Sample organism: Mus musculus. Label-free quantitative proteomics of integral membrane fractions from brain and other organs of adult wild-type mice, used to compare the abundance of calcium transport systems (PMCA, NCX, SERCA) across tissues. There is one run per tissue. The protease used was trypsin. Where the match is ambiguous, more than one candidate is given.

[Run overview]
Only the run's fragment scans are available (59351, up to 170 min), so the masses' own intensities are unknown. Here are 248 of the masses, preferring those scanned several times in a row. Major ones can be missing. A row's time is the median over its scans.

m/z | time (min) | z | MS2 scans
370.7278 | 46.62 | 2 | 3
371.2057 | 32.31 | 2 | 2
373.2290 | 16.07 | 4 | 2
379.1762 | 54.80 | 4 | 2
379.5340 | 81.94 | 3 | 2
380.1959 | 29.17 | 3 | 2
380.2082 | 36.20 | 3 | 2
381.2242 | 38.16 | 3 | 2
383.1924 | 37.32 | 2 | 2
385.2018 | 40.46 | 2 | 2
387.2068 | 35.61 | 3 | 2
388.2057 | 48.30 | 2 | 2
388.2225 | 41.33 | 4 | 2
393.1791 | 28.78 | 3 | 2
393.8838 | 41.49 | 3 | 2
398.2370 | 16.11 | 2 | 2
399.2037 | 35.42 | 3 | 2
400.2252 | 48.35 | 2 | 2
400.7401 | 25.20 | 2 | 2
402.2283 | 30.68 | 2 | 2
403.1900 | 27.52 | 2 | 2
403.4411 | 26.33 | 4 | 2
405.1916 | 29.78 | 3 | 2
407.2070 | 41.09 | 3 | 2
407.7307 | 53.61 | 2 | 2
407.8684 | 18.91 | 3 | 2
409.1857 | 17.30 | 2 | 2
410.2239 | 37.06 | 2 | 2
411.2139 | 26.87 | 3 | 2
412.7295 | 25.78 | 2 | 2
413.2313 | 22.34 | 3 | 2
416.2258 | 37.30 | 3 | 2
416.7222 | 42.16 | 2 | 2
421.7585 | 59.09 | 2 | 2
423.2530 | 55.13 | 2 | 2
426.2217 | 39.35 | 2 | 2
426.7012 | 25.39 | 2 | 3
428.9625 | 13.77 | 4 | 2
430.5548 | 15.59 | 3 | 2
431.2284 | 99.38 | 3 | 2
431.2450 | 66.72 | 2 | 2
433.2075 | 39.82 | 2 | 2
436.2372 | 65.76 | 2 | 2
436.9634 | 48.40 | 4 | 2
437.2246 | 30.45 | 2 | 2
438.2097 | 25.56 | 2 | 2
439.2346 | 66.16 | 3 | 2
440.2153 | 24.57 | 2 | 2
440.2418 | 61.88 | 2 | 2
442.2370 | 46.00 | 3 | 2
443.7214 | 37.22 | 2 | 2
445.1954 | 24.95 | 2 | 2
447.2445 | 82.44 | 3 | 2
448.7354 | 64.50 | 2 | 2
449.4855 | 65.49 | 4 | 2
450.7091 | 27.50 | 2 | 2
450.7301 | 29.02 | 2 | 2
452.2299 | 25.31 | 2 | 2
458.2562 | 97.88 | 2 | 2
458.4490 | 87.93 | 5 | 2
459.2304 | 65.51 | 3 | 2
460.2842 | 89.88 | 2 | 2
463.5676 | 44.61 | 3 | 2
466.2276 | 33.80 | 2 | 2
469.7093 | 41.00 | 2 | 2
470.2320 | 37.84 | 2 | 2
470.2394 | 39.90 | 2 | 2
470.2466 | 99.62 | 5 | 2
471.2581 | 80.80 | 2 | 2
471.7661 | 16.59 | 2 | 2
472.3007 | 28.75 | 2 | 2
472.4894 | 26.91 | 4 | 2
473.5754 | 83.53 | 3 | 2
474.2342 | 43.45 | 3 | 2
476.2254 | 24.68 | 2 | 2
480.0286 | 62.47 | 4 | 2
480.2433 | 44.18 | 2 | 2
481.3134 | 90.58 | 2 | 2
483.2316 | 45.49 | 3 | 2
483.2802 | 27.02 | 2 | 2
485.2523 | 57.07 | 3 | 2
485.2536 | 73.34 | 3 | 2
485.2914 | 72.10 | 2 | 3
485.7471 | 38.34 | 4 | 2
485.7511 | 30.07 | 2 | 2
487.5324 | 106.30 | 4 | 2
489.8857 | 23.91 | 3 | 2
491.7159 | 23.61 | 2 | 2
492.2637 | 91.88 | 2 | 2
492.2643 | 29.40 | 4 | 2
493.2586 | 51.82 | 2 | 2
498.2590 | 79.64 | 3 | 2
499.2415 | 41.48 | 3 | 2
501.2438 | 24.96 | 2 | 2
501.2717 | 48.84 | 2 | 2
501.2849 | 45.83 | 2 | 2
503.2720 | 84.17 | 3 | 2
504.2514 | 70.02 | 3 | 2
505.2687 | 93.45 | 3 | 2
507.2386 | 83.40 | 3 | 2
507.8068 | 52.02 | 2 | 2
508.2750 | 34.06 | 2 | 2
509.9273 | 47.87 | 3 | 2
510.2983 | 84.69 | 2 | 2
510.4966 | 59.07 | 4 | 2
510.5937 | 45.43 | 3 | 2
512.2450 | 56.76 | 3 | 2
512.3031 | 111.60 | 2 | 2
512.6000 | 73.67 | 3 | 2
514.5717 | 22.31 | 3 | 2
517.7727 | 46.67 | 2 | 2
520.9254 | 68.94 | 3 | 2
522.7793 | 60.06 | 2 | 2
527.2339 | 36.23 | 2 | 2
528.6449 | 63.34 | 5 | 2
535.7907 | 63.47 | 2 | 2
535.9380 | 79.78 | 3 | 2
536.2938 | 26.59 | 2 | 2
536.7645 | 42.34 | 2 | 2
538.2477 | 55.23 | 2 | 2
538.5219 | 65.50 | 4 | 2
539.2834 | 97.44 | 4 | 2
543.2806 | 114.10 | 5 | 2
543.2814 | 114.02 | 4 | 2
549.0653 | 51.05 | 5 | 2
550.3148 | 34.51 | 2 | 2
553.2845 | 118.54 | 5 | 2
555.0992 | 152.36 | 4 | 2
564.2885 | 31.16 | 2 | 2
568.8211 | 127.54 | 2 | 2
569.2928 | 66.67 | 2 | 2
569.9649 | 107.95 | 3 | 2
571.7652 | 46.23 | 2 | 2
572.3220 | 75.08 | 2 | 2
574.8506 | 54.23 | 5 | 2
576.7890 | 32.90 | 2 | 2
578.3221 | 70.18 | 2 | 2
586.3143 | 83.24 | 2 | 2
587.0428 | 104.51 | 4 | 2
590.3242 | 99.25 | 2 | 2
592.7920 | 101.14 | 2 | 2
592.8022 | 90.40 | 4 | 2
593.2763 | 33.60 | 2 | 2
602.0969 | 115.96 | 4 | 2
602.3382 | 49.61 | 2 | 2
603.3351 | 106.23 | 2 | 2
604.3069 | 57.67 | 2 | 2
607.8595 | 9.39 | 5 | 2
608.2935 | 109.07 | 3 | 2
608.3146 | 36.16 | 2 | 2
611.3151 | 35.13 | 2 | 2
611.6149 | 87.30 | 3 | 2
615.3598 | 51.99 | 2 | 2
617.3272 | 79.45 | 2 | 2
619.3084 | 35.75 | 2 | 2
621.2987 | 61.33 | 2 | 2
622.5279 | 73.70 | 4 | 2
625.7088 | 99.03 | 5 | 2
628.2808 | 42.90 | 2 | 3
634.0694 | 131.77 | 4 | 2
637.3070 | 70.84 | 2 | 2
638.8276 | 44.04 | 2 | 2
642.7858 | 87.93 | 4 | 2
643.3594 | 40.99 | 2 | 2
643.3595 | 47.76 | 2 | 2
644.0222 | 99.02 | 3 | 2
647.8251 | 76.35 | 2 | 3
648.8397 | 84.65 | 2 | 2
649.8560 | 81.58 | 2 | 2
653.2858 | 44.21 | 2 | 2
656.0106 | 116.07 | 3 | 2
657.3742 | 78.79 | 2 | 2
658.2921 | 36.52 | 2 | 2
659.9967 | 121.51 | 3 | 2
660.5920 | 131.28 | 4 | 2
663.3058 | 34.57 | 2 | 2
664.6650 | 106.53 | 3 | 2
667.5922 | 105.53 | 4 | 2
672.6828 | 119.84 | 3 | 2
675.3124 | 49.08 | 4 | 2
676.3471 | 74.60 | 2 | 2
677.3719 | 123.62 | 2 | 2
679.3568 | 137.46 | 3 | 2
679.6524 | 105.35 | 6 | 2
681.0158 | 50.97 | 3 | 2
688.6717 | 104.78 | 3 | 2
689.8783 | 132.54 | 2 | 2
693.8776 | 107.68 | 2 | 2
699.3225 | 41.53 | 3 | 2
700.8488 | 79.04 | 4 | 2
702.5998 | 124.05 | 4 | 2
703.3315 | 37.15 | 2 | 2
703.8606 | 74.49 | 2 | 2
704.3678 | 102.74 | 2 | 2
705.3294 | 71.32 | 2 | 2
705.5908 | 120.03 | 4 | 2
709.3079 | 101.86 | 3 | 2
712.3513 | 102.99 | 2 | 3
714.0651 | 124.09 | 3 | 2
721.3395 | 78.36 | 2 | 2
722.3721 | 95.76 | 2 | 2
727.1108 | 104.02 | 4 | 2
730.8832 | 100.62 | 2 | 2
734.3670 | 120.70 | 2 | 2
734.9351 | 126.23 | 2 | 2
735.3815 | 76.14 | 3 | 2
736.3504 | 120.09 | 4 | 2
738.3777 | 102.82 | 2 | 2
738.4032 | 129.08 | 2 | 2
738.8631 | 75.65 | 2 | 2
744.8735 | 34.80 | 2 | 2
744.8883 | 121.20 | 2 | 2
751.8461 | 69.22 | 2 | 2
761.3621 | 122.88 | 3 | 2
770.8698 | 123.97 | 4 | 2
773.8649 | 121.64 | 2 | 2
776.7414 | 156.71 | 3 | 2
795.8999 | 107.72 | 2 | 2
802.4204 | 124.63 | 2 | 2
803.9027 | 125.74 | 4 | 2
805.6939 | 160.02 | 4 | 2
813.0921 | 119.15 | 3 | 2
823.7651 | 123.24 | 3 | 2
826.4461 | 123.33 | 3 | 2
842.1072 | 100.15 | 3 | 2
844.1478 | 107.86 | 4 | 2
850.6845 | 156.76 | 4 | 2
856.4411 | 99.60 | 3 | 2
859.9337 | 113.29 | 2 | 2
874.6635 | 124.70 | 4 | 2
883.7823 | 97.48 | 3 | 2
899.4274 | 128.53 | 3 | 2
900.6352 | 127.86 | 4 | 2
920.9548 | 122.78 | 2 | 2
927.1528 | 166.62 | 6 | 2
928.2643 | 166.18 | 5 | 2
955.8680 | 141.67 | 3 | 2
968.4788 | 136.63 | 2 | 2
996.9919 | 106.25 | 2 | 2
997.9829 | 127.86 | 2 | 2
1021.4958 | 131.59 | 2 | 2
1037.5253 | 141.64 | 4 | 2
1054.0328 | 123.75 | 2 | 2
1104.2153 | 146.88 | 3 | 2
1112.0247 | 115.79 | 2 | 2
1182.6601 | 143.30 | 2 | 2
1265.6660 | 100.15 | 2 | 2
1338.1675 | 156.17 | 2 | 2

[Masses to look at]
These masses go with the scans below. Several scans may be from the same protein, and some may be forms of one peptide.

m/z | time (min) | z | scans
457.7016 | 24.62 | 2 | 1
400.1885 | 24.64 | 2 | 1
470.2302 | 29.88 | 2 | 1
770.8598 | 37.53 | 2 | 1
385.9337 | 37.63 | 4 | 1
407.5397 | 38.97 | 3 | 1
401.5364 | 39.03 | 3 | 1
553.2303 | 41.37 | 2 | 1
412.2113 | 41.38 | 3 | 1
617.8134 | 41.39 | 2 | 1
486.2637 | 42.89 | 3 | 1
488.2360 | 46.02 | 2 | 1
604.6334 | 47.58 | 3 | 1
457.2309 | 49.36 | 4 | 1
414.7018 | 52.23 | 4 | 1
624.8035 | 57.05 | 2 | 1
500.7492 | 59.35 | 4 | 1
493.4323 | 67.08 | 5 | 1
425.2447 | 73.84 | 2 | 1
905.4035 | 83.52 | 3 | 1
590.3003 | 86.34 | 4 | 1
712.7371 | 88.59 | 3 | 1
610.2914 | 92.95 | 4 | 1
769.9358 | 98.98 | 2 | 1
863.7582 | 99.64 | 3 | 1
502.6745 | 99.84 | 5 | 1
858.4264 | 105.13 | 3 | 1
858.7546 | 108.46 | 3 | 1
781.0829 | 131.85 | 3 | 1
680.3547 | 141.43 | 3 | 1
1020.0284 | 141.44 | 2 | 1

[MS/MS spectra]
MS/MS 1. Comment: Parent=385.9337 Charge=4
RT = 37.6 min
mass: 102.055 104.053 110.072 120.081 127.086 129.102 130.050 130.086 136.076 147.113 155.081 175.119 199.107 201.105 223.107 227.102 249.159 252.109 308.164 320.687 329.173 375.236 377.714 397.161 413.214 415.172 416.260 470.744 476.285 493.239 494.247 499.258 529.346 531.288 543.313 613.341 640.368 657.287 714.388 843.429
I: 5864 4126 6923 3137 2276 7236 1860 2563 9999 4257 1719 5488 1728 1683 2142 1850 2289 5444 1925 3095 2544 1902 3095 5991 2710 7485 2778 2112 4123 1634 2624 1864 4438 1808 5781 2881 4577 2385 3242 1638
Assignment: HNYEGPETHTSLR [confident]
Source protein: H-2 class II histocompatibility antigen, A beta chain (H2-Ab1, P14483)
Identified fragments:
  175.119 y1 +R
  375.236 y3 +SL
  476.285 y4 +T
  613.341 y5 +H
  714.388 y6 +T
  843.429 y7 +E
  470.744 y8²⁺ +P
  499.258 y9²⁺ +G
  252.109 b2 +HN
  415.172 b3 +Y
  413.214 y7-H2O²⁺
  397.161 b3-H2O
  127.086 int(GP-CO)
  155.081 int(GP)
  199.107 int(PE-CO)
  227.102 int(PE)
  102.055 Imm-E
  110.072 Imm-H
  136.076 Imm-Y

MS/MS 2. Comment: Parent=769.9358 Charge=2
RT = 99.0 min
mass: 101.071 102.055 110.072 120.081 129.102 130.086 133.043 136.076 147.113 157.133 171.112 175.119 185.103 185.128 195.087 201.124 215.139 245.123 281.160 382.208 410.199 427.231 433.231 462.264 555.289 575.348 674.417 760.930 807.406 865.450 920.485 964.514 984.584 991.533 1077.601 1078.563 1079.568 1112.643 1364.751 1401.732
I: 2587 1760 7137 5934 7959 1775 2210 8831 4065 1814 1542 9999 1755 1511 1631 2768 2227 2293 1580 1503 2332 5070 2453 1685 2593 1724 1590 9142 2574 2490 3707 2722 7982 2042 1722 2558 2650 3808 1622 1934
Assignment: (fo)-RLEQPNVVISLSR [probable]
Source protein: H-2 class II histocompatibility antigen, A beta chain (H2-Ab1, P14483) (or a close relative)
Identified fragments:
  175.119 y1 +R
  462.264 y4 +SLS
  575.348 y5 +I
  674.417 y6 +V
  984.584 y9 +PNV
  1112.643 y10 +Q
  185.103 b1 +(fo)-R
  427.231 b3 +LE
  555.289 b4 +Q
  865.450 b7 +PNV
  433.231 b7²⁺
  964.514 b8 +V
  1077.601 b9 +I
  1364.751 b12 +SLS
  245.123 y2-NH3
  281.160 b2-NH3
  410.199 b3-NH3
  760.930 parent-H2O²⁺
  201.124 int(IS)
  101.071 Imm-Q
  102.055 Imm-E

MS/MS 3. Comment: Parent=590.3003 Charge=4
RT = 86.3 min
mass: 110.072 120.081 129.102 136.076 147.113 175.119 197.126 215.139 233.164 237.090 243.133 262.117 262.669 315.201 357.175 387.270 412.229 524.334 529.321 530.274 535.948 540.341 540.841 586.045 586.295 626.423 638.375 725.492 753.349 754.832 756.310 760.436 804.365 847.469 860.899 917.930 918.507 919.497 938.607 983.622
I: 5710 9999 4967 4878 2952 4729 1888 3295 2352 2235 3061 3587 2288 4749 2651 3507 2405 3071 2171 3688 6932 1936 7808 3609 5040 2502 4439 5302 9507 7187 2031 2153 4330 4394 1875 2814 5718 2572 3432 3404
Assignment: RAPSPEDPERDEEVLNHVLR [probable]
Source protein: Epidermal growth factor receptor kinase substrate 8-like protein 3 (Eps8l3, Q91WL0)
Identified fragments:
  175.119 y1 +R
  387.270 y3 +VL
  524.334 y4 +H
  262.669 y4²⁺
  638.375 y5 +N
  535.948 y13³⁺
  412.229 b4
  753.349 b7 +PED
  754.832 b13²⁺
  804.365 b14²⁺ +V
  860.899 b15²⁺ +L
  917.930 b16²⁺ +N
  586.045 parent-NH3⁴⁺
  756.310 int(PERDEE)
  110.072 Imm-H
  586.295 parent-NH3⁴⁺ M+1
Apparently also in the isolation window: IENVVLVVPAK/2 at m/z 590.87, with y1 147.113, b2 243.133, y3 315.201, b3 357.175, y6 626.423, y7 725.492

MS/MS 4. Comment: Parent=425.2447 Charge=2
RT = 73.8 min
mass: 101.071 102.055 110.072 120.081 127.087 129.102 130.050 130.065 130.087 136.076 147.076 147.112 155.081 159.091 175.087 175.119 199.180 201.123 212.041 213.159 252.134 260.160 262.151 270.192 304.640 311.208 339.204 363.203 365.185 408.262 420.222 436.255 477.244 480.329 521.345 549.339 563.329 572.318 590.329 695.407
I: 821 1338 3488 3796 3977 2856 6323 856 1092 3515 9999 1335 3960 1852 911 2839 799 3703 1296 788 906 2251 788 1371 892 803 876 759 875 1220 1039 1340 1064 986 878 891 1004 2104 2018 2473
Assignment: GPPPAGLLQ [confident]
Source protein: H-2 class II histocompatibility antigen, A beta chain (H2-Ab1, P14483) (or a close relative)
Identified fragments:
  147.076 y1 +Q
  260.160 y2 +L
  695.407 y7
  155.081 b2 +GP
  252.134 b3 +P
  420.222 b5 +PA
  477.244 b6 +G
  590.329 b7 +L
  130.050 y1-NH3
  572.318 b7-H2O
  127.087 a2
  339.204 int(PAGL)
  363.203 int(PPPA)
  436.255 int(PPAGL)
  549.339 int(PPAGLL)
  101.071 Imm-Q

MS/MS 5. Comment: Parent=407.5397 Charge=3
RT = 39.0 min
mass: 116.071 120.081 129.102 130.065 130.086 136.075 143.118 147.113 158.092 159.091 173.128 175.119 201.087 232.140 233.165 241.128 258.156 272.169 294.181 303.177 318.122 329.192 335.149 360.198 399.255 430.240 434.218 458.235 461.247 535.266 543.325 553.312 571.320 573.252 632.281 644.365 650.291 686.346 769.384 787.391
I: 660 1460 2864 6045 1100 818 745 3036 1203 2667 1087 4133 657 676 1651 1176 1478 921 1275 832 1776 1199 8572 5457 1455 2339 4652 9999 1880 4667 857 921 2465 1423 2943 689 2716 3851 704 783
Assignment: TRAELDTVC(cam)R [confident]
Source protein: H-2 class II histocompatibility antigen, A beta chain (H2-Ab1, P14483) (or a close relative)
Identified fragments:
  175.119 y1 +R
  335.149 y2 +C(cam)
  434.218 y3 +V
  535.266 y4 +T
  650.291 y5 +D
  258.156 b2 +TR
  329.192 b3 +A
  458.235 b4 +E
  571.320 b5 +L
  686.346 b6 +D
  787.391 b7 +T
  158.092 y1-NH3
  318.122 y2-NH3
  632.281 y5-H2O
  241.128 b2-NH3
  553.312 b5-H2O
  769.384 b7-H2O
  430.240 a4
  543.325 a5
  201.087 int(AE)

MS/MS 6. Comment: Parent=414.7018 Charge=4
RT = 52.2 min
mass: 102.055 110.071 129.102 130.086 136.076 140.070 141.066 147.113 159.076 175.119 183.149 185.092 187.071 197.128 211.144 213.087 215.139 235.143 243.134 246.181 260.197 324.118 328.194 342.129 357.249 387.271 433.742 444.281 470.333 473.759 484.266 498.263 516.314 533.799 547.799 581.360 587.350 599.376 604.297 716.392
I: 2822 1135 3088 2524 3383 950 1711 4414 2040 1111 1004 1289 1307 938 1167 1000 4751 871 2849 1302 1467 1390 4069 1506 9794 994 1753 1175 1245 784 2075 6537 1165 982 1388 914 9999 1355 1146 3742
Assignment: GEVYTC(cam)HVEHPSLK [probable]
Source protein: H-2 class II histocompatibility antigen, A beta chain (H2-Ab1, P14483) (or a close relative)
Identified fragments:
  147.113 y1 +K
  260.197 y2 +L
  444.281 y4 +PS
  473.759 y8²⁺
  604.297 y10²⁺ +TC(cam)
  187.071 b2 +GE
  129.102 y1-H2O
  130.086 y1-NH3
  159.076 a2
  102.055 Imm-E
  110.071 Imm-H
  136.076 Imm-Y

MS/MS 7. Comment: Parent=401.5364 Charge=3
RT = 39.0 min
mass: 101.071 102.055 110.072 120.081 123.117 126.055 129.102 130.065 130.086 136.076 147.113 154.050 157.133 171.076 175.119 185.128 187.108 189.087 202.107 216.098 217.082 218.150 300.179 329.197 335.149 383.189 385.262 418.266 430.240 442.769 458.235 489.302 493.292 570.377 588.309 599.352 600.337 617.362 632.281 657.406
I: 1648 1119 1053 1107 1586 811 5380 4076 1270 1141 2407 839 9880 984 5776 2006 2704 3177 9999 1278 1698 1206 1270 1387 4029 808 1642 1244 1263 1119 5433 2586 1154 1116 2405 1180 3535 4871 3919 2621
Against scan 5, this peptide measures about 18.01 Da lighter. Shared peaks include that scan's b3, b4, y1 and y2. Shifted by that mass: scan 5's y5 to 632.281.
Assignment: TRAELD(-h2o)TVC(cam)R [possible]; or TRAELDT(-h2o)VC(cam)R [unlikely]
Source protein: H-2 class II histocompatibility antigen, A beta chain (H2-Ab1, P14483) (or a close relative)
Identified fragments (first sequence):
  175.119 y1 +R
  335.149 y2 +C(cam)
  632.281 y5 +D(-h2o)TV
  329.197 b3 +TRA
  458.235 b4 +E
  430.240 a4
  102.055 Imm-E

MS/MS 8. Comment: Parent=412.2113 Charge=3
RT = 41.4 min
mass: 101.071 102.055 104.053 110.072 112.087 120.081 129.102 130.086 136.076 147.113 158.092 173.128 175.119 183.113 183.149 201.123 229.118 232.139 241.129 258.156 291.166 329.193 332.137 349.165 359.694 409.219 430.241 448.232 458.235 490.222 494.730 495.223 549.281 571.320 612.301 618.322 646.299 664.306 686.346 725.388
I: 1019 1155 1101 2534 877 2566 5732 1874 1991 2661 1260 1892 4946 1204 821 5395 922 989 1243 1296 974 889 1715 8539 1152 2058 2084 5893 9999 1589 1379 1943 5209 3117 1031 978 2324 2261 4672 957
Against scan 5, the neutral mass is about 14.01 Da heavier. Shared peaks include that scan's b2, b3, b4, b5, b6 and y1. Shifted by that mass: that scan's y2 to 349.165, y3 to 448.232, y4 to 549.281, y5 to 664.306.
Assignment: TRAELDTVC(pam)R [probable]
Source protein: H-2 class II histocompatibility antigen, A beta chain (H2-Ab1, P14483) (or a close relative)
Identified fragments:
  175.119 y1 +R
  349.165 y2 +C(pam)
  448.232 y3 +V
  549.281 y4 +T
  664.306 y5 +D
  258.156 b2 +TR
  329.193 b3 +A
  458.235 b4 +E
  571.320 b5 +L
  686.346 b6 +D
  158.092 y1-NH3
  332.137 y2-NH3
  646.299 y5-H2O
  241.129 b2-NH3
  430.241 a4
  173.128 int(TV-CO)
  183.113 int(TV-H2O)
  201.123 int(TV)
  229.118 int(LD)
  102.055 Imm-E
  112.087 Imm-R-NH3

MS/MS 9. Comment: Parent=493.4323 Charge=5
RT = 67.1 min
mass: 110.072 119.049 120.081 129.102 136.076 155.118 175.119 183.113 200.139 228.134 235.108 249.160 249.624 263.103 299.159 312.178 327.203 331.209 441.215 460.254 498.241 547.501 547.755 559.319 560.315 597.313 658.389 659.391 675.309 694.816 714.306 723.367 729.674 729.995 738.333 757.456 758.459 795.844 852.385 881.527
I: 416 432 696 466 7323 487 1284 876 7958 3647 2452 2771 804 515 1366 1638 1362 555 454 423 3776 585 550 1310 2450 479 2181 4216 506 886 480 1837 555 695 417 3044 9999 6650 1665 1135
Assignment: YIYNREEYVRYDSDVGEHR [probable]
Source protein: H-2 class II histocompatibility antigen, A beta chain (H2-Ab1, P14483)
Identified fragments:
  175.119 y1 +R
  312.178 y2 +H
  498.241 y4 +GE
  249.624 y4²⁺
  597.313 y5 +V
  299.159 y5²⁺
  675.309 y16³⁺
  249.160 a2
  110.072 Imm-H
  136.076 Imm-Y

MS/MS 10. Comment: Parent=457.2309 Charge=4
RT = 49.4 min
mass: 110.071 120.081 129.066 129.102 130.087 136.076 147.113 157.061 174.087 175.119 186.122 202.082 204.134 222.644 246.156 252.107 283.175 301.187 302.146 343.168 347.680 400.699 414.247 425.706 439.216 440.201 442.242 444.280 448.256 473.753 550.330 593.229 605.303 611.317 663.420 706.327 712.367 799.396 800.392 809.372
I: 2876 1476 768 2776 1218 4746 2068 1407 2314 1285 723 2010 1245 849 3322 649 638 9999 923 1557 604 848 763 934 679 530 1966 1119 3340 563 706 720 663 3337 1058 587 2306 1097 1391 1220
Assignment: RGEVYTC(pam)HVEHPSLK [unlikely]
Source protein: H-2 class II histocompatibility antigen, A beta chain (H2-Ab1, P14483) (or a close relative), if the peptide is right
Identified fragments:
  147.113 y1 +K
  444.280 y4 +PSL
  222.644 y4²⁺
  473.753 y8²⁺
  611.317 y10²⁺ +TC(pam)
  343.168 b3 +RGE
  442.242 b4 +V
  605.303 b5 +Y
  129.102 y1-H2O
  130.087 y1-NH3
  414.247 a4
  110.071 Imm-H
  136.076 Imm-Y

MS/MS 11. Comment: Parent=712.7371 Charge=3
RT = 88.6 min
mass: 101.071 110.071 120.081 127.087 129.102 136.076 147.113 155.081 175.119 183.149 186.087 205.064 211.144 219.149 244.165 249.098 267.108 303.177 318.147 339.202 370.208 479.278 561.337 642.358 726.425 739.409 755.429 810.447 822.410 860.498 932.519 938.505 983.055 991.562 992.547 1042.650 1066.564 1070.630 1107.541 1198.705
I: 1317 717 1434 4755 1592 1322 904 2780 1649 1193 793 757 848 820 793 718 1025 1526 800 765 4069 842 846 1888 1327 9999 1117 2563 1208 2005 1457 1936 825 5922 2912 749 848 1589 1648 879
Assignment: GPPLERPLPIQQAPPLEQR [confident]
Source protein: Epidermal growth factor receptor kinase substrate 8-like protein 3 (Eps8l3, Q91WL0)
Identified fragments:
  175.119 y1 +R
  303.177 y2 +Q
  642.358 y5 +PLE
  739.409 y6 +P
  370.208 y6²⁺
  810.447 y7 +A
  938.505 y8 +Q
  1066.564 y9 +Q
  991.562 y17²⁺
  155.081 b2 +GP
  860.498 b8
  479.278 b9²⁺ +P
  1070.630 b10 +I
  1198.705 b11 +Q
  983.055 y17-NH3²⁺
  127.087 a2
  183.149 int(PL-CO)
  211.144 int(PL)
  339.202 int(PIQ)
  101.071 Imm-Q

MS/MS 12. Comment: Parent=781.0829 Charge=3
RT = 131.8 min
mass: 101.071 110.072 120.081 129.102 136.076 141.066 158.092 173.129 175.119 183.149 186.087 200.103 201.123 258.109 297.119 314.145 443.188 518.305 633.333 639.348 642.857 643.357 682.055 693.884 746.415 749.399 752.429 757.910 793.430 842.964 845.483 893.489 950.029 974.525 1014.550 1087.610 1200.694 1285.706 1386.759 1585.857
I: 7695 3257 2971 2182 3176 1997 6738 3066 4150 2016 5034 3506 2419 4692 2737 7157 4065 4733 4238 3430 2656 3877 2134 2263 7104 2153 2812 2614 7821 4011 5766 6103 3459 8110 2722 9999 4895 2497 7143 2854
Assignment: NAQELTVAQGEILEVLDQSKR [confident]
Source protein: Epidermal growth factor receptor kinase substrate 8-like protein 3 (Eps8l3, Q91WL0)
Identified fragments:
  175.119 y1 +R
  518.305 y4 +QSK
  633.333 y5 +D
  746.415 y6 +L
  845.483 y7 +V
  974.525 y8 +E
  1087.610 y9 +L
  1200.694 y10 +I
  1386.759 y12 +GE
  693.884 y12²⁺
  757.910 y13²⁺ +Q
  1585.857 y14 +A
  793.430 y14²⁺
  842.964 y15²⁺ +V
  893.489 y16²⁺ +T
  950.029 y17²⁺ +L
  1014.550 y18²⁺ +E
  186.087 b2 +NA
  314.145 b3 +Q
  443.188 b4 +E
  749.399 y13-NH3²⁺
  297.119 b3-NH3
  158.092 a2
  173.129 int(TV-CO)
  200.103 int(AQ)
  201.123 int(TV)
  258.109 int(QE)
  101.071 Imm-Q

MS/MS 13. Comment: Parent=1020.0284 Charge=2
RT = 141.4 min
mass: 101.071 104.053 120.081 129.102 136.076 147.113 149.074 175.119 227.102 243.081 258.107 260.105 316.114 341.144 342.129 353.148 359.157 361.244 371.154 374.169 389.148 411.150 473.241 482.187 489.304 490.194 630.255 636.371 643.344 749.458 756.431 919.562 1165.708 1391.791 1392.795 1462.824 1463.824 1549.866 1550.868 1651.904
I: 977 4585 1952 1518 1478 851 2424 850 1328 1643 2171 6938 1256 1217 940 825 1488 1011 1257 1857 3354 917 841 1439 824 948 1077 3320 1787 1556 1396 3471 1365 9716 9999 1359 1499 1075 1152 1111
Assignment: MQETSAPEFVGLIFQTLK [confident]
Source protein: Epidermal growth factor receptor kinase substrate 8-like protein 3 (Eps8l3, Q91WL0)
Identified fragments:
  147.113 y1 +K
  361.244 y3 +TL
  489.304 y4 +Q
  636.371 y5 +F
  749.458 y6 +I
  919.562 y8 +GL
  1165.708 y10 +FV
  1391.791 y12 +PE
  1462.824 y13 +A
  1549.866 y14 +S
  260.105 b2 +MQ
  389.148 b3 +E
  490.194 b4 +T
  129.102 y1-H2O
  243.081 b2-NH3
  630.255 b6-H2O
  227.102 int(PE)
  258.107 int(QE)
  341.144 int(QET-H2O)
  359.157 int(QET)
  374.169 int(PEF)
  473.241 int(PEFV)
  643.344 int(PEFVGL)
  101.071 Imm-Q
  104.053 Imm-M
  120.081 Imm-F
  1392.795 y12 M+1
  1463.824 y13 M+1
  1550.868 y14 M+1

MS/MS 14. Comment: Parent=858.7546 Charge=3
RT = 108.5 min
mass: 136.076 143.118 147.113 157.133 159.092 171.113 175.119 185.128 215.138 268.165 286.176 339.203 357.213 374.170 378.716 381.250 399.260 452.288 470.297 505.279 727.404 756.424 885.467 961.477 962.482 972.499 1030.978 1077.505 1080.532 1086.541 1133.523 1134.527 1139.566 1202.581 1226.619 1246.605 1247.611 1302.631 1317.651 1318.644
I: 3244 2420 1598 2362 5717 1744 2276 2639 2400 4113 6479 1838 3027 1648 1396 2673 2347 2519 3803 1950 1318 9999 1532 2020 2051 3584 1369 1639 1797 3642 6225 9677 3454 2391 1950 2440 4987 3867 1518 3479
Assignment: AVTELGRPDAEYWNSQ(deam)PEILER [probable]
Source protein: H-2 class II histocompatibility antigen, A beta chain (H2-Ab1, P14483)
Identified fragments:
  175.119 y1 +R
  756.424 y6
  378.716 y6²⁺
  885.467 y7 +Q(deam)
  972.499 y8 +S
  1086.541 y9 +N
  1030.978 y17²⁺
  1202.581 y20²⁺ +TEL
  171.113 b2 +AV
  727.404 b7
  1139.566 b11
  1302.631 b12 +Y
  143.118 a2
  136.076 Imm-Y
  159.092 Imm-W

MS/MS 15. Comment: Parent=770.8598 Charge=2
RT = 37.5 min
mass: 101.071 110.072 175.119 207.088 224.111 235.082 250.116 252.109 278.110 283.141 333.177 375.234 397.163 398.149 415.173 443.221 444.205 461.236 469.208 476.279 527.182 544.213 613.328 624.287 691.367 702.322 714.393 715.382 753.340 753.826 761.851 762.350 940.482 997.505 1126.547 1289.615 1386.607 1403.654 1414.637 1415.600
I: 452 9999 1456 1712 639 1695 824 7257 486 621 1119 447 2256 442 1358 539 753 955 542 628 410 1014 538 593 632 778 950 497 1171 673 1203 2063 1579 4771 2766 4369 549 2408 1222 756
The same neutral mass as scan 1, in a different charge state and at about the same time. Recurring here: scan 1's b2, b3, y1, y3, y4 and y6.
Assignment: HNYEGPETHTSLR [confident]
Source protein: H-2 class II histocompatibility antigen, A beta chain (H2-Ab1, P14483)
Identified fragments:
  175.119 y1 +R
  375.234 y3 +SL
  476.279 y4 +T
  714.393 y6 +TH
  940.482 y8 +PE
  997.505 y9 +G
  1126.547 y10 +E
  1289.615 y11 +Y
  1403.654 y12 +N
  702.322 y12²⁺
  252.109 b2 +HN
  415.173 b3 +Y
  544.213 b4 +E
  235.082 b2-NH3
  397.163 b3-H2O
  398.149 b3-NH3
  527.182 b4-NH3
  224.111 a2
  761.851 parent-H2O²⁺
  762.350 parent-NH3²⁺
  110.072 Imm-H

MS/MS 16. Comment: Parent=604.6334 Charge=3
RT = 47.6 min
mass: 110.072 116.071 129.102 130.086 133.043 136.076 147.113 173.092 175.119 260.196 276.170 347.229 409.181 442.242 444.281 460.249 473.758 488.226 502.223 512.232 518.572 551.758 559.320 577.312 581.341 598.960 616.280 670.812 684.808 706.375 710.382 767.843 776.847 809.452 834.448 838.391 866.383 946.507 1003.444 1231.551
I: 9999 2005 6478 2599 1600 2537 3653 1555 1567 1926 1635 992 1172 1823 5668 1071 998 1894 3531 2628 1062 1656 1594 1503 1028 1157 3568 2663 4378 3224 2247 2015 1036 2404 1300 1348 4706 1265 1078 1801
Against scan 6, the neutral mass is about 156.10 Da heavier. Recurring here: scan 6's y1, y2, y4 and y8²⁺.
Assignment: RGEVYTC(cam)HVEHPSLK [confident]
Source protein: H-2 class II histocompatibility antigen, A beta chain (H2-Ab1, P14483) (or a close relative)
Identified fragments:
  147.113 y1 +K
  260.196 y2 +L
  347.229 y3 +S
  444.281 y4 +P
  581.341 y5 +H
  710.382 y6 +E
  809.452 y7 +V
  946.507 y8 +H
  473.758 y8²⁺
  442.242 b4
  866.383 b7 +YTC(cam)
  1003.444 b8 +H
  502.223 b8²⁺
  551.758 b9²⁺ +V
  1231.551 b10 +E
  616.280 b10²⁺
  684.808 b11²⁺ +H
  776.847 b13²⁺ +PS
  129.102 y1-H2O
  130.086 y1-NH3
  767.843 b13-H2O²⁺
  838.391 a7
  598.960 parent-NH3³⁺
  110.072 Imm-H
  133.043 Imm-C(cam)
  136.076 Imm-Y

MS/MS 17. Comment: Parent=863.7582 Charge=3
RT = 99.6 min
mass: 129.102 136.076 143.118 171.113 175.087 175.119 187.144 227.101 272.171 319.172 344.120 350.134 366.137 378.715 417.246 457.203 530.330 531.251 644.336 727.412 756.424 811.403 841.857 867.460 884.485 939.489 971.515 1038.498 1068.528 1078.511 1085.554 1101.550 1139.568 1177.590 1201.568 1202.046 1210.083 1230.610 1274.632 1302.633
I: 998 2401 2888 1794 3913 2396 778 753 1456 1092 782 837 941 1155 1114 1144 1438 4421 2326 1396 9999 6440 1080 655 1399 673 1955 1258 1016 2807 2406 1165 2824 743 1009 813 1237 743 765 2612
Relative to scan 14, the neutral mass is about 15.01 Da heavier. Recurring here: that scan's b2, b7, b11, b12, y1, y6 and y6²⁺. Shifted by that mass, divided by the ion's charge: that scan's y17²⁺ to 1038.498, y20²⁺ to 1210.083.
Assignment: AVTELGRPDAEYW(ox)NSQPEILER [likely]
Source protein: H-2 class II histocompatibility antigen, A beta chain (H2-Ab1, P14483), if the peptide is right
Identified fragments:
  175.119 y1 +R
  417.246 y3 +LE
  530.330 y4 +I
  756.424 y6 +PE
  378.715 y6²⁺
  884.485 y7 +Q
  971.515 y8 +S
  1085.554 y9 +N
  1038.498 y17²⁺
  1210.083 y20²⁺ +TEL
  171.113 b2 +AV
  727.412 b7
  939.489 b9 +PD
  1139.568 b11 +AE
  1302.633 b12 +Y
  867.460 y7-NH3
  1068.528 y9-NH3
  1201.568 y20-NH3²⁺
  143.118 a2
  1274.632 a12
  227.101 int(PE)
  136.076 Imm-Y

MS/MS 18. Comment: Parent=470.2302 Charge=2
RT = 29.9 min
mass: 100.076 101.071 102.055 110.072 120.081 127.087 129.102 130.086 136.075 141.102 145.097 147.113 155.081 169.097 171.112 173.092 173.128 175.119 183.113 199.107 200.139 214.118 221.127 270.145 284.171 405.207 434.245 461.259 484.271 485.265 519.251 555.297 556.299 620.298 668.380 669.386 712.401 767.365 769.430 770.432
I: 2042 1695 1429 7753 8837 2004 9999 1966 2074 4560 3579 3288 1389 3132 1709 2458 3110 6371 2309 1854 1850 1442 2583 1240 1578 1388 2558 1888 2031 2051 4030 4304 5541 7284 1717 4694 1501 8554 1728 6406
Assignment: ATFTNTER [confident]
Source protein: ATP-binding cassette sub-family A member 9 (Abca9, Q8K449)
Identified fragments:
  175.119 y1 +R
  405.207 y3 +TE
  519.251 y4 +N
  620.298 y5 +T
  767.365 y6 +F
  173.092 b2 +AT
  155.081 b2-H2O
  145.097 a2
  102.055 Imm-E
  120.081 Imm-F
Apparently also in the isolation window: APTLATAHR/2 at m/z 469.26, with b2 169.097, b3 270.145, y5 555.297, y6 668.380, y7 769.430

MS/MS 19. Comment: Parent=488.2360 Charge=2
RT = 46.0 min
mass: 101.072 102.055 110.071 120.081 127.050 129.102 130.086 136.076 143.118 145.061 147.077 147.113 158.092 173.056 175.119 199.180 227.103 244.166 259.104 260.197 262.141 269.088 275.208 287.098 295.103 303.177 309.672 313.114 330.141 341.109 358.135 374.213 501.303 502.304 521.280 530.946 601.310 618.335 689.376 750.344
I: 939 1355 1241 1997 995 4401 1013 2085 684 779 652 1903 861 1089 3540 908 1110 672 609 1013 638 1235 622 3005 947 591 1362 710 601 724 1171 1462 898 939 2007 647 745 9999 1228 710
Assignment: N(deam)GNAPFAQR [confident]
Source protein: Cytochrome c oxidase assembly factor 3 homolog, mitochondrial (Coa3, Q9D2R6)
Identified fragments:
  175.119 y1 +R
  303.177 y2 +Q
  374.213 y3 +A
  521.280 y4 +F
  618.335 y5 +P
  309.672 y5²⁺
  689.376 y6 +A
  173.056 b2 +N(deam)G
  287.098 b3 +N
  358.135 b4 +A
  158.092 y1-NH3
  601.310 y5-NH3
  269.088 b3-H2O
  341.109 b4-NH3
  145.061 a2
  259.104 a3
  330.141 a4
  101.072 Imm-Q
  120.081 Imm-F

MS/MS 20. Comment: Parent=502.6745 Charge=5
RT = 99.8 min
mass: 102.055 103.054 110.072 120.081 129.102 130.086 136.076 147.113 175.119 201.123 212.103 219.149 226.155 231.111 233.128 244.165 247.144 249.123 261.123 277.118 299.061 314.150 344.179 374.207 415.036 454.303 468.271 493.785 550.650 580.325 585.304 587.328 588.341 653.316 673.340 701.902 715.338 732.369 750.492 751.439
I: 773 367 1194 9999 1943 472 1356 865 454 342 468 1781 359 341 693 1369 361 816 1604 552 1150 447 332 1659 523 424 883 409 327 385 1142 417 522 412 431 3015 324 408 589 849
Assignment: no confident match

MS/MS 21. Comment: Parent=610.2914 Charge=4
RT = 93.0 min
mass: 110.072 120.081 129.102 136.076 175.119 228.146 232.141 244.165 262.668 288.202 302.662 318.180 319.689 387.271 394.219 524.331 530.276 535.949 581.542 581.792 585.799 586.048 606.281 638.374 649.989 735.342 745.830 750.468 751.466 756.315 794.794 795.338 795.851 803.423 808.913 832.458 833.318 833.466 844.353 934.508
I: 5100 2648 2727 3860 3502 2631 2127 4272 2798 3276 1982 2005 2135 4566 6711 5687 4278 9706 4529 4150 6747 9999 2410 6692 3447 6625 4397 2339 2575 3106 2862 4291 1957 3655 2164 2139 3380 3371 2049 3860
Against scan 3, the neutral mass is about 79.96 Da heavier. Recurring here: that scan's y1, y3, y4, y4²⁺, y5 and y13³⁺. Shifted by that mass, divided by the ion's charge: that scan's b7 to 833.318, b14²⁺ to 844.353.
Assignment: RAPS(ph)PEDPERDEEVLNHVLR [probable]
Source protein: Epidermal growth factor receptor kinase substrate 8-like protein 3 (Eps8l3, Q91WL0)
Identified fragments:
  175.119 y1 +R
  288.202 y2 +L
  387.271 y3 +V
  524.331 y4 +H
  262.668 y4²⁺
  638.374 y5 +N
  319.689 y5²⁺
  751.466 y6 +L
  803.423 y13²⁺
  535.949 y13³⁺
  228.146 b2 +RA
  833.318 b7
  844.353 b14²⁺
  394.219 b4-H3PO4
  735.342 b7-H3PO4
  745.830 b13-H3PO4²⁺
  585.799 parent-H3PO4⁴⁺
  756.315 int(PERDEE)
  110.072 Imm-H
  586.048 parent-H3PO4⁴⁺ M+1

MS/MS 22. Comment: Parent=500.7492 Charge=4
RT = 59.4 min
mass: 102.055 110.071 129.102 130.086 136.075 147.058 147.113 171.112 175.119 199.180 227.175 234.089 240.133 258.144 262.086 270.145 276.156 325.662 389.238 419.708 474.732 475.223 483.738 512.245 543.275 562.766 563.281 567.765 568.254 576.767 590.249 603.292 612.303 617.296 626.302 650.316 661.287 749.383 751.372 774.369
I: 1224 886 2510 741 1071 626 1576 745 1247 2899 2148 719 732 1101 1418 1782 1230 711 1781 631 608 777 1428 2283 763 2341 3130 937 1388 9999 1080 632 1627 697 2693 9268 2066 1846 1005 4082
Assignment: unknown

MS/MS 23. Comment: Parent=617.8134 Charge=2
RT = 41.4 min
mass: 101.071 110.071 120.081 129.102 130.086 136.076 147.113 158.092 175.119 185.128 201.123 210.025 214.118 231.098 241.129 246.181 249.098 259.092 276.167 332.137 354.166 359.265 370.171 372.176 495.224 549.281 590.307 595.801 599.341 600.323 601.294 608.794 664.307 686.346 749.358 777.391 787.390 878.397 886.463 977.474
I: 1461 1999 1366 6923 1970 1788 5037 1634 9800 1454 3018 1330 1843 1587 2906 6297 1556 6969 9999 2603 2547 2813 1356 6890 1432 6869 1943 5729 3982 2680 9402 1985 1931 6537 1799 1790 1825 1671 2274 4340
Same neutral mass as scan 8, at another charge and at about the same time. The peaks in common include scan 8's b6, y1, y4 and y5.
Assignment: TRAELDTVC(pam)R [probable]
Source protein: H-2 class II histocompatibility antigen, A beta chain (H2-Ab1, P14483) (or a close relative)
Identified fragments:
  175.119 y1 +R
  549.281 y4 +TVC(pam)
  664.307 y5 +D
  777.391 y6 +L
  977.474 y8 +AE
  686.346 b6
  787.390 b7 +T
  886.463 b8 +V
  158.092 y1-NH3
  332.137 y2-NH3
  241.129 b2-NH3

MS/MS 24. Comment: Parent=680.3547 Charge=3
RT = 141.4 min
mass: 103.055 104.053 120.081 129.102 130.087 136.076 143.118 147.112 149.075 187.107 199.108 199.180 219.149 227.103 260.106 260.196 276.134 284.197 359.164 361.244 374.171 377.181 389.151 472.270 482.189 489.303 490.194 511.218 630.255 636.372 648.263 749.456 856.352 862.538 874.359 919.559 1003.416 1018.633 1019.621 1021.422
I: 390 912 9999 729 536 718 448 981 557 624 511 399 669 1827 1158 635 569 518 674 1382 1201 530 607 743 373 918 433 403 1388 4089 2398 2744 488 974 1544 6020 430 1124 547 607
The same neutral mass as scan 13, in a different charge state and at about the same time. Recurring here: that scan's b3, b4, y1, y3, y4, y5, y6 and y8.
Assignment: MQETSAPEFVGLIFQTLK [confident]
Source protein: Epidermal growth factor receptor kinase substrate 8-like protein 3 (Eps8l3, Q91WL0)
Identified fragments:
  147.112 y1 +K
  260.196 y2 +L
  361.244 y3 +T
  489.303 y4 +Q
  636.372 y5 +F
  749.456 y6 +I
  862.538 y7 +L
  919.559 y8 +G
  1018.633 y9 +V
  260.106 b2 +MQ
  389.151 b3 +E
  490.194 b4 +T
  648.263 b6 +SA
  874.359 b8 +PE
  1021.422 b9 +F
  129.102 y1-H2O
  130.087 y1-NH3
  630.255 b6-H2O
  856.352 b8-H2O
  1003.416 b9-H2O
  199.108 int(PE-CO)
  227.103 int(PE)
  276.134 int(FQ)
  284.197 int(GLI)
  374.171 int(PEF)
  377.181 int(FQT)
  104.053 Imm-M
  120.081 Imm-F

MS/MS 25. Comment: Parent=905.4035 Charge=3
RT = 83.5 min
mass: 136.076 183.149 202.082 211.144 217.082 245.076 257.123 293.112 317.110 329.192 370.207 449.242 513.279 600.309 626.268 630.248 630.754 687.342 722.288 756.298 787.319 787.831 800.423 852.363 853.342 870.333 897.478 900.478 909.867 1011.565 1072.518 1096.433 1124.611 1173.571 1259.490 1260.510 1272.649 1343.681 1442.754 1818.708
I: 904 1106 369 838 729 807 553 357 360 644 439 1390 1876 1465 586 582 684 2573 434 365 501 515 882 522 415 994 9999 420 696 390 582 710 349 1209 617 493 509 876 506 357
Assignment: DEPYNHNPEYEDSNLPLSSPSPGR [confident]
Source protein: Epidermal growth factor receptor kinase substrate 8-like protein 3 (Eps8l3, Q91WL0)
Identified fragments:
  329.192 y3 +PGR
  513.279 y5 +PS
  600.309 y6 +S
  687.342 y7 +S
  800.423 y8 +L
  897.478 y9 +P
  449.242 y9²⁺
  1124.611 y11 +NL
  245.076 b2 +DE
  756.298 b6
  870.333 b7 +N
  1096.433 b9 +PE
  1259.490 b10 +Y
  630.248 b10²⁺
  217.082 a2
  183.149 int(LP-CO)
  202.082 int(SN)
  211.144 int(LP)
  293.112 int(EY)
  317.110 int(DSN)
  626.268 int(PYNHN)
  136.076 Imm-Y
  630.754 b10²⁺ M+1

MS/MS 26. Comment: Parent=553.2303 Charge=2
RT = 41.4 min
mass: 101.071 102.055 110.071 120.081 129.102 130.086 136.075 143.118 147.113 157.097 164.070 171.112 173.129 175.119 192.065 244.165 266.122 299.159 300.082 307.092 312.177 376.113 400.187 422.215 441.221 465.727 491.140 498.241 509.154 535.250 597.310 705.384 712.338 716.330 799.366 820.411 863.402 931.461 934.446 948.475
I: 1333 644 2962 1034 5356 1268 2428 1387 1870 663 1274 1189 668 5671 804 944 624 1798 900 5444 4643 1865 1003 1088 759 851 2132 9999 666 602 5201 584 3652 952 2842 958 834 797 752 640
Compared with scan 9, this peptide measures about 1357.68 Da lighter. Recurring here: that scan's y1, y2, y4, y5 and y5²⁺.
Assignment: (fo)-YDSDVGEHR [probable]
Source protein: H-2 class II histocompatibility antigen, A beta chain (H2-Ab1, P14483)
Identified fragments:
  175.119 y1 +R
  312.177 y2 +H
  441.221 y3 +E
  498.241 y4 +G
  597.310 y5 +V
  299.159 y5²⁺
  712.338 y6 +D
  799.366 y7 +S
  400.187 y7²⁺
  192.065 b1 +(fo)-Y
  307.092 b2 +D
  509.154 b4 +SD
  376.113 b3-H2O
  491.140 b4-H2O
  164.070 a1
  129.102 int(VG-CO)
  157.097 int(VG)
  102.055 Imm-E
  110.071 Imm-H
  136.075 Imm-Y

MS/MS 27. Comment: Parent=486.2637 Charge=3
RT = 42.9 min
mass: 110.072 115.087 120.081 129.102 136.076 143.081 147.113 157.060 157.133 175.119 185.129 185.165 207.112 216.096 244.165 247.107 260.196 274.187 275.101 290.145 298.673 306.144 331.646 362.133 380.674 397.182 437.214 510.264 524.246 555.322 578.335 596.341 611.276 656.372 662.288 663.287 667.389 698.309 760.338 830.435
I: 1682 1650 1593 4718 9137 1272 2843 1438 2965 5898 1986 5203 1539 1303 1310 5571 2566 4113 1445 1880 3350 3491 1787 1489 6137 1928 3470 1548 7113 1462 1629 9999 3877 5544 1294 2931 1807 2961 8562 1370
Assignment: LANTSNTVTSAHIK [probable]
Source protein: Mineralization regulator ANKH (Ankh, Q9JHZ2)
Identified fragments:
  147.113 y1 +K
  260.196 y2 +I
  555.322 y5 +SAH
  656.372 y6 +T
  185.129 b2 +LA
  129.102 y1-H2O
  157.133 a2
  110.072 Imm-H

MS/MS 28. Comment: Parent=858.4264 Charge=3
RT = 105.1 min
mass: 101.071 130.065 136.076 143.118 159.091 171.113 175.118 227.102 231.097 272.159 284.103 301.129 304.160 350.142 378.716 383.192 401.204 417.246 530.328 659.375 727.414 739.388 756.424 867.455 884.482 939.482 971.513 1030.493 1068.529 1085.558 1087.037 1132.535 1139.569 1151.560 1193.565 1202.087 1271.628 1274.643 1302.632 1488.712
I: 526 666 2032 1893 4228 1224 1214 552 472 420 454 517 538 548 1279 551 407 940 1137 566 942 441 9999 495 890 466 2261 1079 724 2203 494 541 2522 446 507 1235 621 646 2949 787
Compared with scan 14, this peptide measures about 0.98 Da lighter. The peaks in common include that scan's b2, b7, b11, b12, y1, y6 and y6²⁺. Moved by the same mass, divided by the ion's charge: scan 14's y7 to 884.482, y8 to 971.513, y9 to 1085.558, y17²⁺ to 1030.493, y20²⁺ to 1202.087.
Assignment: AVTELGRPDAEYWNSQPEILER [confident]
Source protein: H-2 class II histocompatibility antigen, A beta chain (H2-Ab1, P14483)
Identified fragments:
  175.118 y1 +R
  304.160 y2 +E
  417.246 y3 +L
  530.328 y4 +I
  659.375 y5 +E
  756.424 y6 +P
  378.716 y6²⁺
  884.482 y7 +Q
  971.513 y8 +S
  1085.558 y9 +N
  1271.628 y10 +W
  1030.493 y17²⁺
  1087.037 y18²⁺ +L
  1151.560 y19²⁺ +E
  1202.087 y20²⁺ +T
  171.113 b2 +AV
  272.159 b3 +T
  401.204 b4 +E
  727.414 b7 +LGR
  939.482 b9 +PD
  1139.569 b11 +AE
  1302.632 b12 +Y
  1488.712 b13 +W
  739.388 y6-NH3
  867.455 y7-NH3
  1068.529 y9-NH3
  1193.565 y20-NH3²⁺
  383.192 b4-H2O
  143.118 a2
  1274.643 a12
  227.102 int(PE)
  231.097 int(TE)
  301.129 int(WN)
  101.071 Imm-Q
  136.076 Imm-Y
  159.091 Imm-W

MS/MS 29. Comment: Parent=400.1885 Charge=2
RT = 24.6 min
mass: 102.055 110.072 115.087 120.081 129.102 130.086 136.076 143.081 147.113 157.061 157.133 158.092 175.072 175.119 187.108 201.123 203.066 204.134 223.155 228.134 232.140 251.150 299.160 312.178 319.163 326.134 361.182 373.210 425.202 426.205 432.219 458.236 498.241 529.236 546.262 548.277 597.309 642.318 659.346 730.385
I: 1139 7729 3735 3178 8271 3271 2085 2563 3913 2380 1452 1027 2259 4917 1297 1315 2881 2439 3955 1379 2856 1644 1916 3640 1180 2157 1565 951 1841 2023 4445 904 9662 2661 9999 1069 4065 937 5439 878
Compared with scan 9, this peptide measures about 1663.76 Da lighter. Shared peaks include scan 9's y1, y2, y4, y5 and y5²⁺.
Assignment: SDVGEHR [probable]
Source protein: H-2 class II histocompatibility antigen, A beta chain (H2-Ab1, P14483)
Identified fragments:
  175.119 y1 +R
  312.178 y2 +H
  498.241 y4 +GE
  597.309 y5 +V
  299.160 y5²⁺
  203.066 b2 +SD
  158.092 y1-NH3
  175.072 a2
  102.055 Imm-E
  110.072 Imm-H

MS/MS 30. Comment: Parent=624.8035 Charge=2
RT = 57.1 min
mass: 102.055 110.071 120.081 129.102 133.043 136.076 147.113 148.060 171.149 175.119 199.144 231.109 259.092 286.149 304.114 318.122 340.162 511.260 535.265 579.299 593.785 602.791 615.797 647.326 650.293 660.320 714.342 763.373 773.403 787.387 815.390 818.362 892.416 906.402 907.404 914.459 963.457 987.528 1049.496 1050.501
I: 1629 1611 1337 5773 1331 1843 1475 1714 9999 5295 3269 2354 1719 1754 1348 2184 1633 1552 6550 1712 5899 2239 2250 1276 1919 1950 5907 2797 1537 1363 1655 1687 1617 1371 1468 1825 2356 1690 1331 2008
Against scan 5, this peptide measures about 28.00 Da heavier. The peaks in common include scan 5's y1, y4 and y5. Shifted by that mass: scan 5's b2 to 286.149, b6 to 714.342, b7 to 815.390.
Assignment: (fo)-TRAELDTVC(cam)R [possible]; or T(fo)RAELDTVC(cam)R [unlikely]
Source protein: H-2 class II histocompatibility antigen, A beta chain (H2-Ab1, P14483) (or a close relative)
Identified fragments (first sequence):
  175.119 y1 +R
  535.265 y4 +TVC(cam)
  650.293 y5 +D
  763.373 y6 +L
  892.416 y7 +E
  963.457 y8 +A
  286.149 b2 +(fo)-TR
  714.342 b6
  815.390 b7 +T
  914.459 b8 +V
  318.122 y2-NH3
  340.162 b3-NH3
  102.055 a1
  615.797 parent-H2O²⁺
  133.043 Imm-C(cam)

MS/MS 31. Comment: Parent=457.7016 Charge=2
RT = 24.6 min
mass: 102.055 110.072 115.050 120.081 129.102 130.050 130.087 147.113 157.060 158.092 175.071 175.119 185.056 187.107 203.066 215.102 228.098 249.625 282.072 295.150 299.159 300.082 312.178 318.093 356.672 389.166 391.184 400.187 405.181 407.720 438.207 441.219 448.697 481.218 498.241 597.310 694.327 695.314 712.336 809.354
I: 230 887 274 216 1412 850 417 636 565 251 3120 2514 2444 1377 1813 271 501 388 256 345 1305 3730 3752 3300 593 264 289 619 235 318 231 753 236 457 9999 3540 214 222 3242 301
Compared with scan 29, the neutral mass is about 115.03 Da heavier. Recurring here: scan 29's y1, y2, y4, y5 and y5²⁺. Shifted by that mass: scan 29's b2 to 318.093 (b3 here).
Assignment: DSDVGEHR [confident]
Source protein: H-2 class II histocompatibility antigen, A beta chain (H2-Ab1, P14483)
Identified fragments:
  175.119 y1 +R
  312.178 y2 +H
  441.219 y3 +E
  498.241 y4 +G
  249.625 y4²⁺
  597.310 y5 +V
  299.159 y5²⁺
  712.336 y6 +D
  356.672 y6²⁺
  400.187 y7²⁺ +S
  203.066 b2 +DS
  318.093 b3 +D
  158.092 y1-NH3
  295.150 y2-NH3
  481.218 y4-NH3
  694.327 y6-H2O
  695.314 y6-NH3
  391.184 y7-H2O²⁺
  185.056 b2-H2O
  300.082 b3-H2O
  175.071 a2
  448.697 parent-H2O²⁺
  187.107 int(DV-CO)
  215.102 int(DV)
  102.055 Imm-E
  110.072 Imm-H

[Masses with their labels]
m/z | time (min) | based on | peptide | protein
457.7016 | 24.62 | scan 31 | DSDVGEHR | H2-Ab1
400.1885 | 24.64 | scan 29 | SDVGEHR | H2-Ab1
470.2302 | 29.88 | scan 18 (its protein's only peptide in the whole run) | ATFTNTER | Abca9 (rests on one peptide)
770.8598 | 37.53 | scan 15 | HNYEGPETHTSLR | H2-Ab1
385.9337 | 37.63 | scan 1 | HNYEGPETHTSLR | H2-Ab1
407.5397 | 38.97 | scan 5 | TRAELDTVC(cam)R | H2-Ab1 (or a close relative)
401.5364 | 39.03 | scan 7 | TRAELD(-h2o)TVC(cam)R (site uncertain) | H2-Ab1 (or a close relative)
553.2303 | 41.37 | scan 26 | (fo)-YDSDVGEHR | H2-Ab1
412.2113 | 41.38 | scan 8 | TRAELDTVC(pam)R | H2-Ab1 (or a close relative)
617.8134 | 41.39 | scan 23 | TRAELDTVC(pam)R | H2-Ab1 (or a close relative)
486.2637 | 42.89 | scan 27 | LANTSNTVTSAHIK | Ankh
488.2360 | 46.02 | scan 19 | N(deam)GNAPFAQR | Coa3
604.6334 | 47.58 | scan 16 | RGEVYTC(cam)HVEHPSLK | H2-Ab1 (or a close relative)
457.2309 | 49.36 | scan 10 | RGEVYTC(pam)HVEHPSLK (only a guess) | H2-Ab1 (or a close relative), if the peptide is right
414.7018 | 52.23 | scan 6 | GEVYTC(cam)HVEHPSLK | H2-Ab1 (or a close relative)
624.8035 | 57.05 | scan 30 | (fo)-TRAELDTVC(cam)R (site uncertain) | H2-Ab1 (or a close relative)
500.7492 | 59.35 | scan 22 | unknown | -
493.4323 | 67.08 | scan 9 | YIYNREEYVRYDSDVGEHR | H2-Ab1
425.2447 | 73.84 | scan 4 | GPPPAGLLQ | H2-Ab1 (or a close relative)
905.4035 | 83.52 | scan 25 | DEPYNHNPEYEDSNLPLSSPSPGR | Eps8l3
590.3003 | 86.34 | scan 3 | RAPSPEDPERDEEVLNHVLR | Eps8l3
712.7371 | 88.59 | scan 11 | GPPLERPLPIQQAPPLEQR | Eps8l3
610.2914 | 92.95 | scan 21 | RAPS(ph)PEDPERDEEVLNHVLR | Eps8l3
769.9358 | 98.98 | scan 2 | (fo)-RLEQPNVVISLSR | H2-Ab1 (or a close relative)
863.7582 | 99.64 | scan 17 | AVTELGRPDAEYW(ox)NSQPEILER (uncertain) | H2-Ab1, if the peptide is right
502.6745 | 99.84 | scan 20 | unknown | -
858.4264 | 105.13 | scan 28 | AVTELGRPDAEYWNSQPEILER | H2-Ab1
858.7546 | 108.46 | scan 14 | AVTELGRPDAEYWNSQ(deam)PEILER | H2-Ab1
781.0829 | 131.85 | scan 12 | NAQELTVAQGEILEVLDQSKR | Eps8l3
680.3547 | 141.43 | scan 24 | MQETSAPEFVGLIFQTLK | Eps8l3
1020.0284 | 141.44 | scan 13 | MQETSAPEFVGLIFQTLK | Eps8l3

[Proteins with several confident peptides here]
- Scans 1, 2, 4, 5, 6, 7, 8, 9, 14, 15, 16, 23, 26, 28, 29, 30 and 31: 11 peptides of H-2 class II histocompatibility antigen, A beta chain (H2-Ab1, P14483). These scans cover residues 57-133, 195-209 and 257-265 of its 265 residues. 5 of the peptides could also come from a close relative. Scans 10 and 17 may belong here too.
- Scans 3, 11, 12, 13, 21, 24 and 25: 5 peptides of Epidermal growth factor receptor kinase substrate 8-like protein 3 (Eps8l3, Q91WL0). These scans cover residues 169-187, 235-254, 314-331, 434-457 and 472-492 of its 600 residues.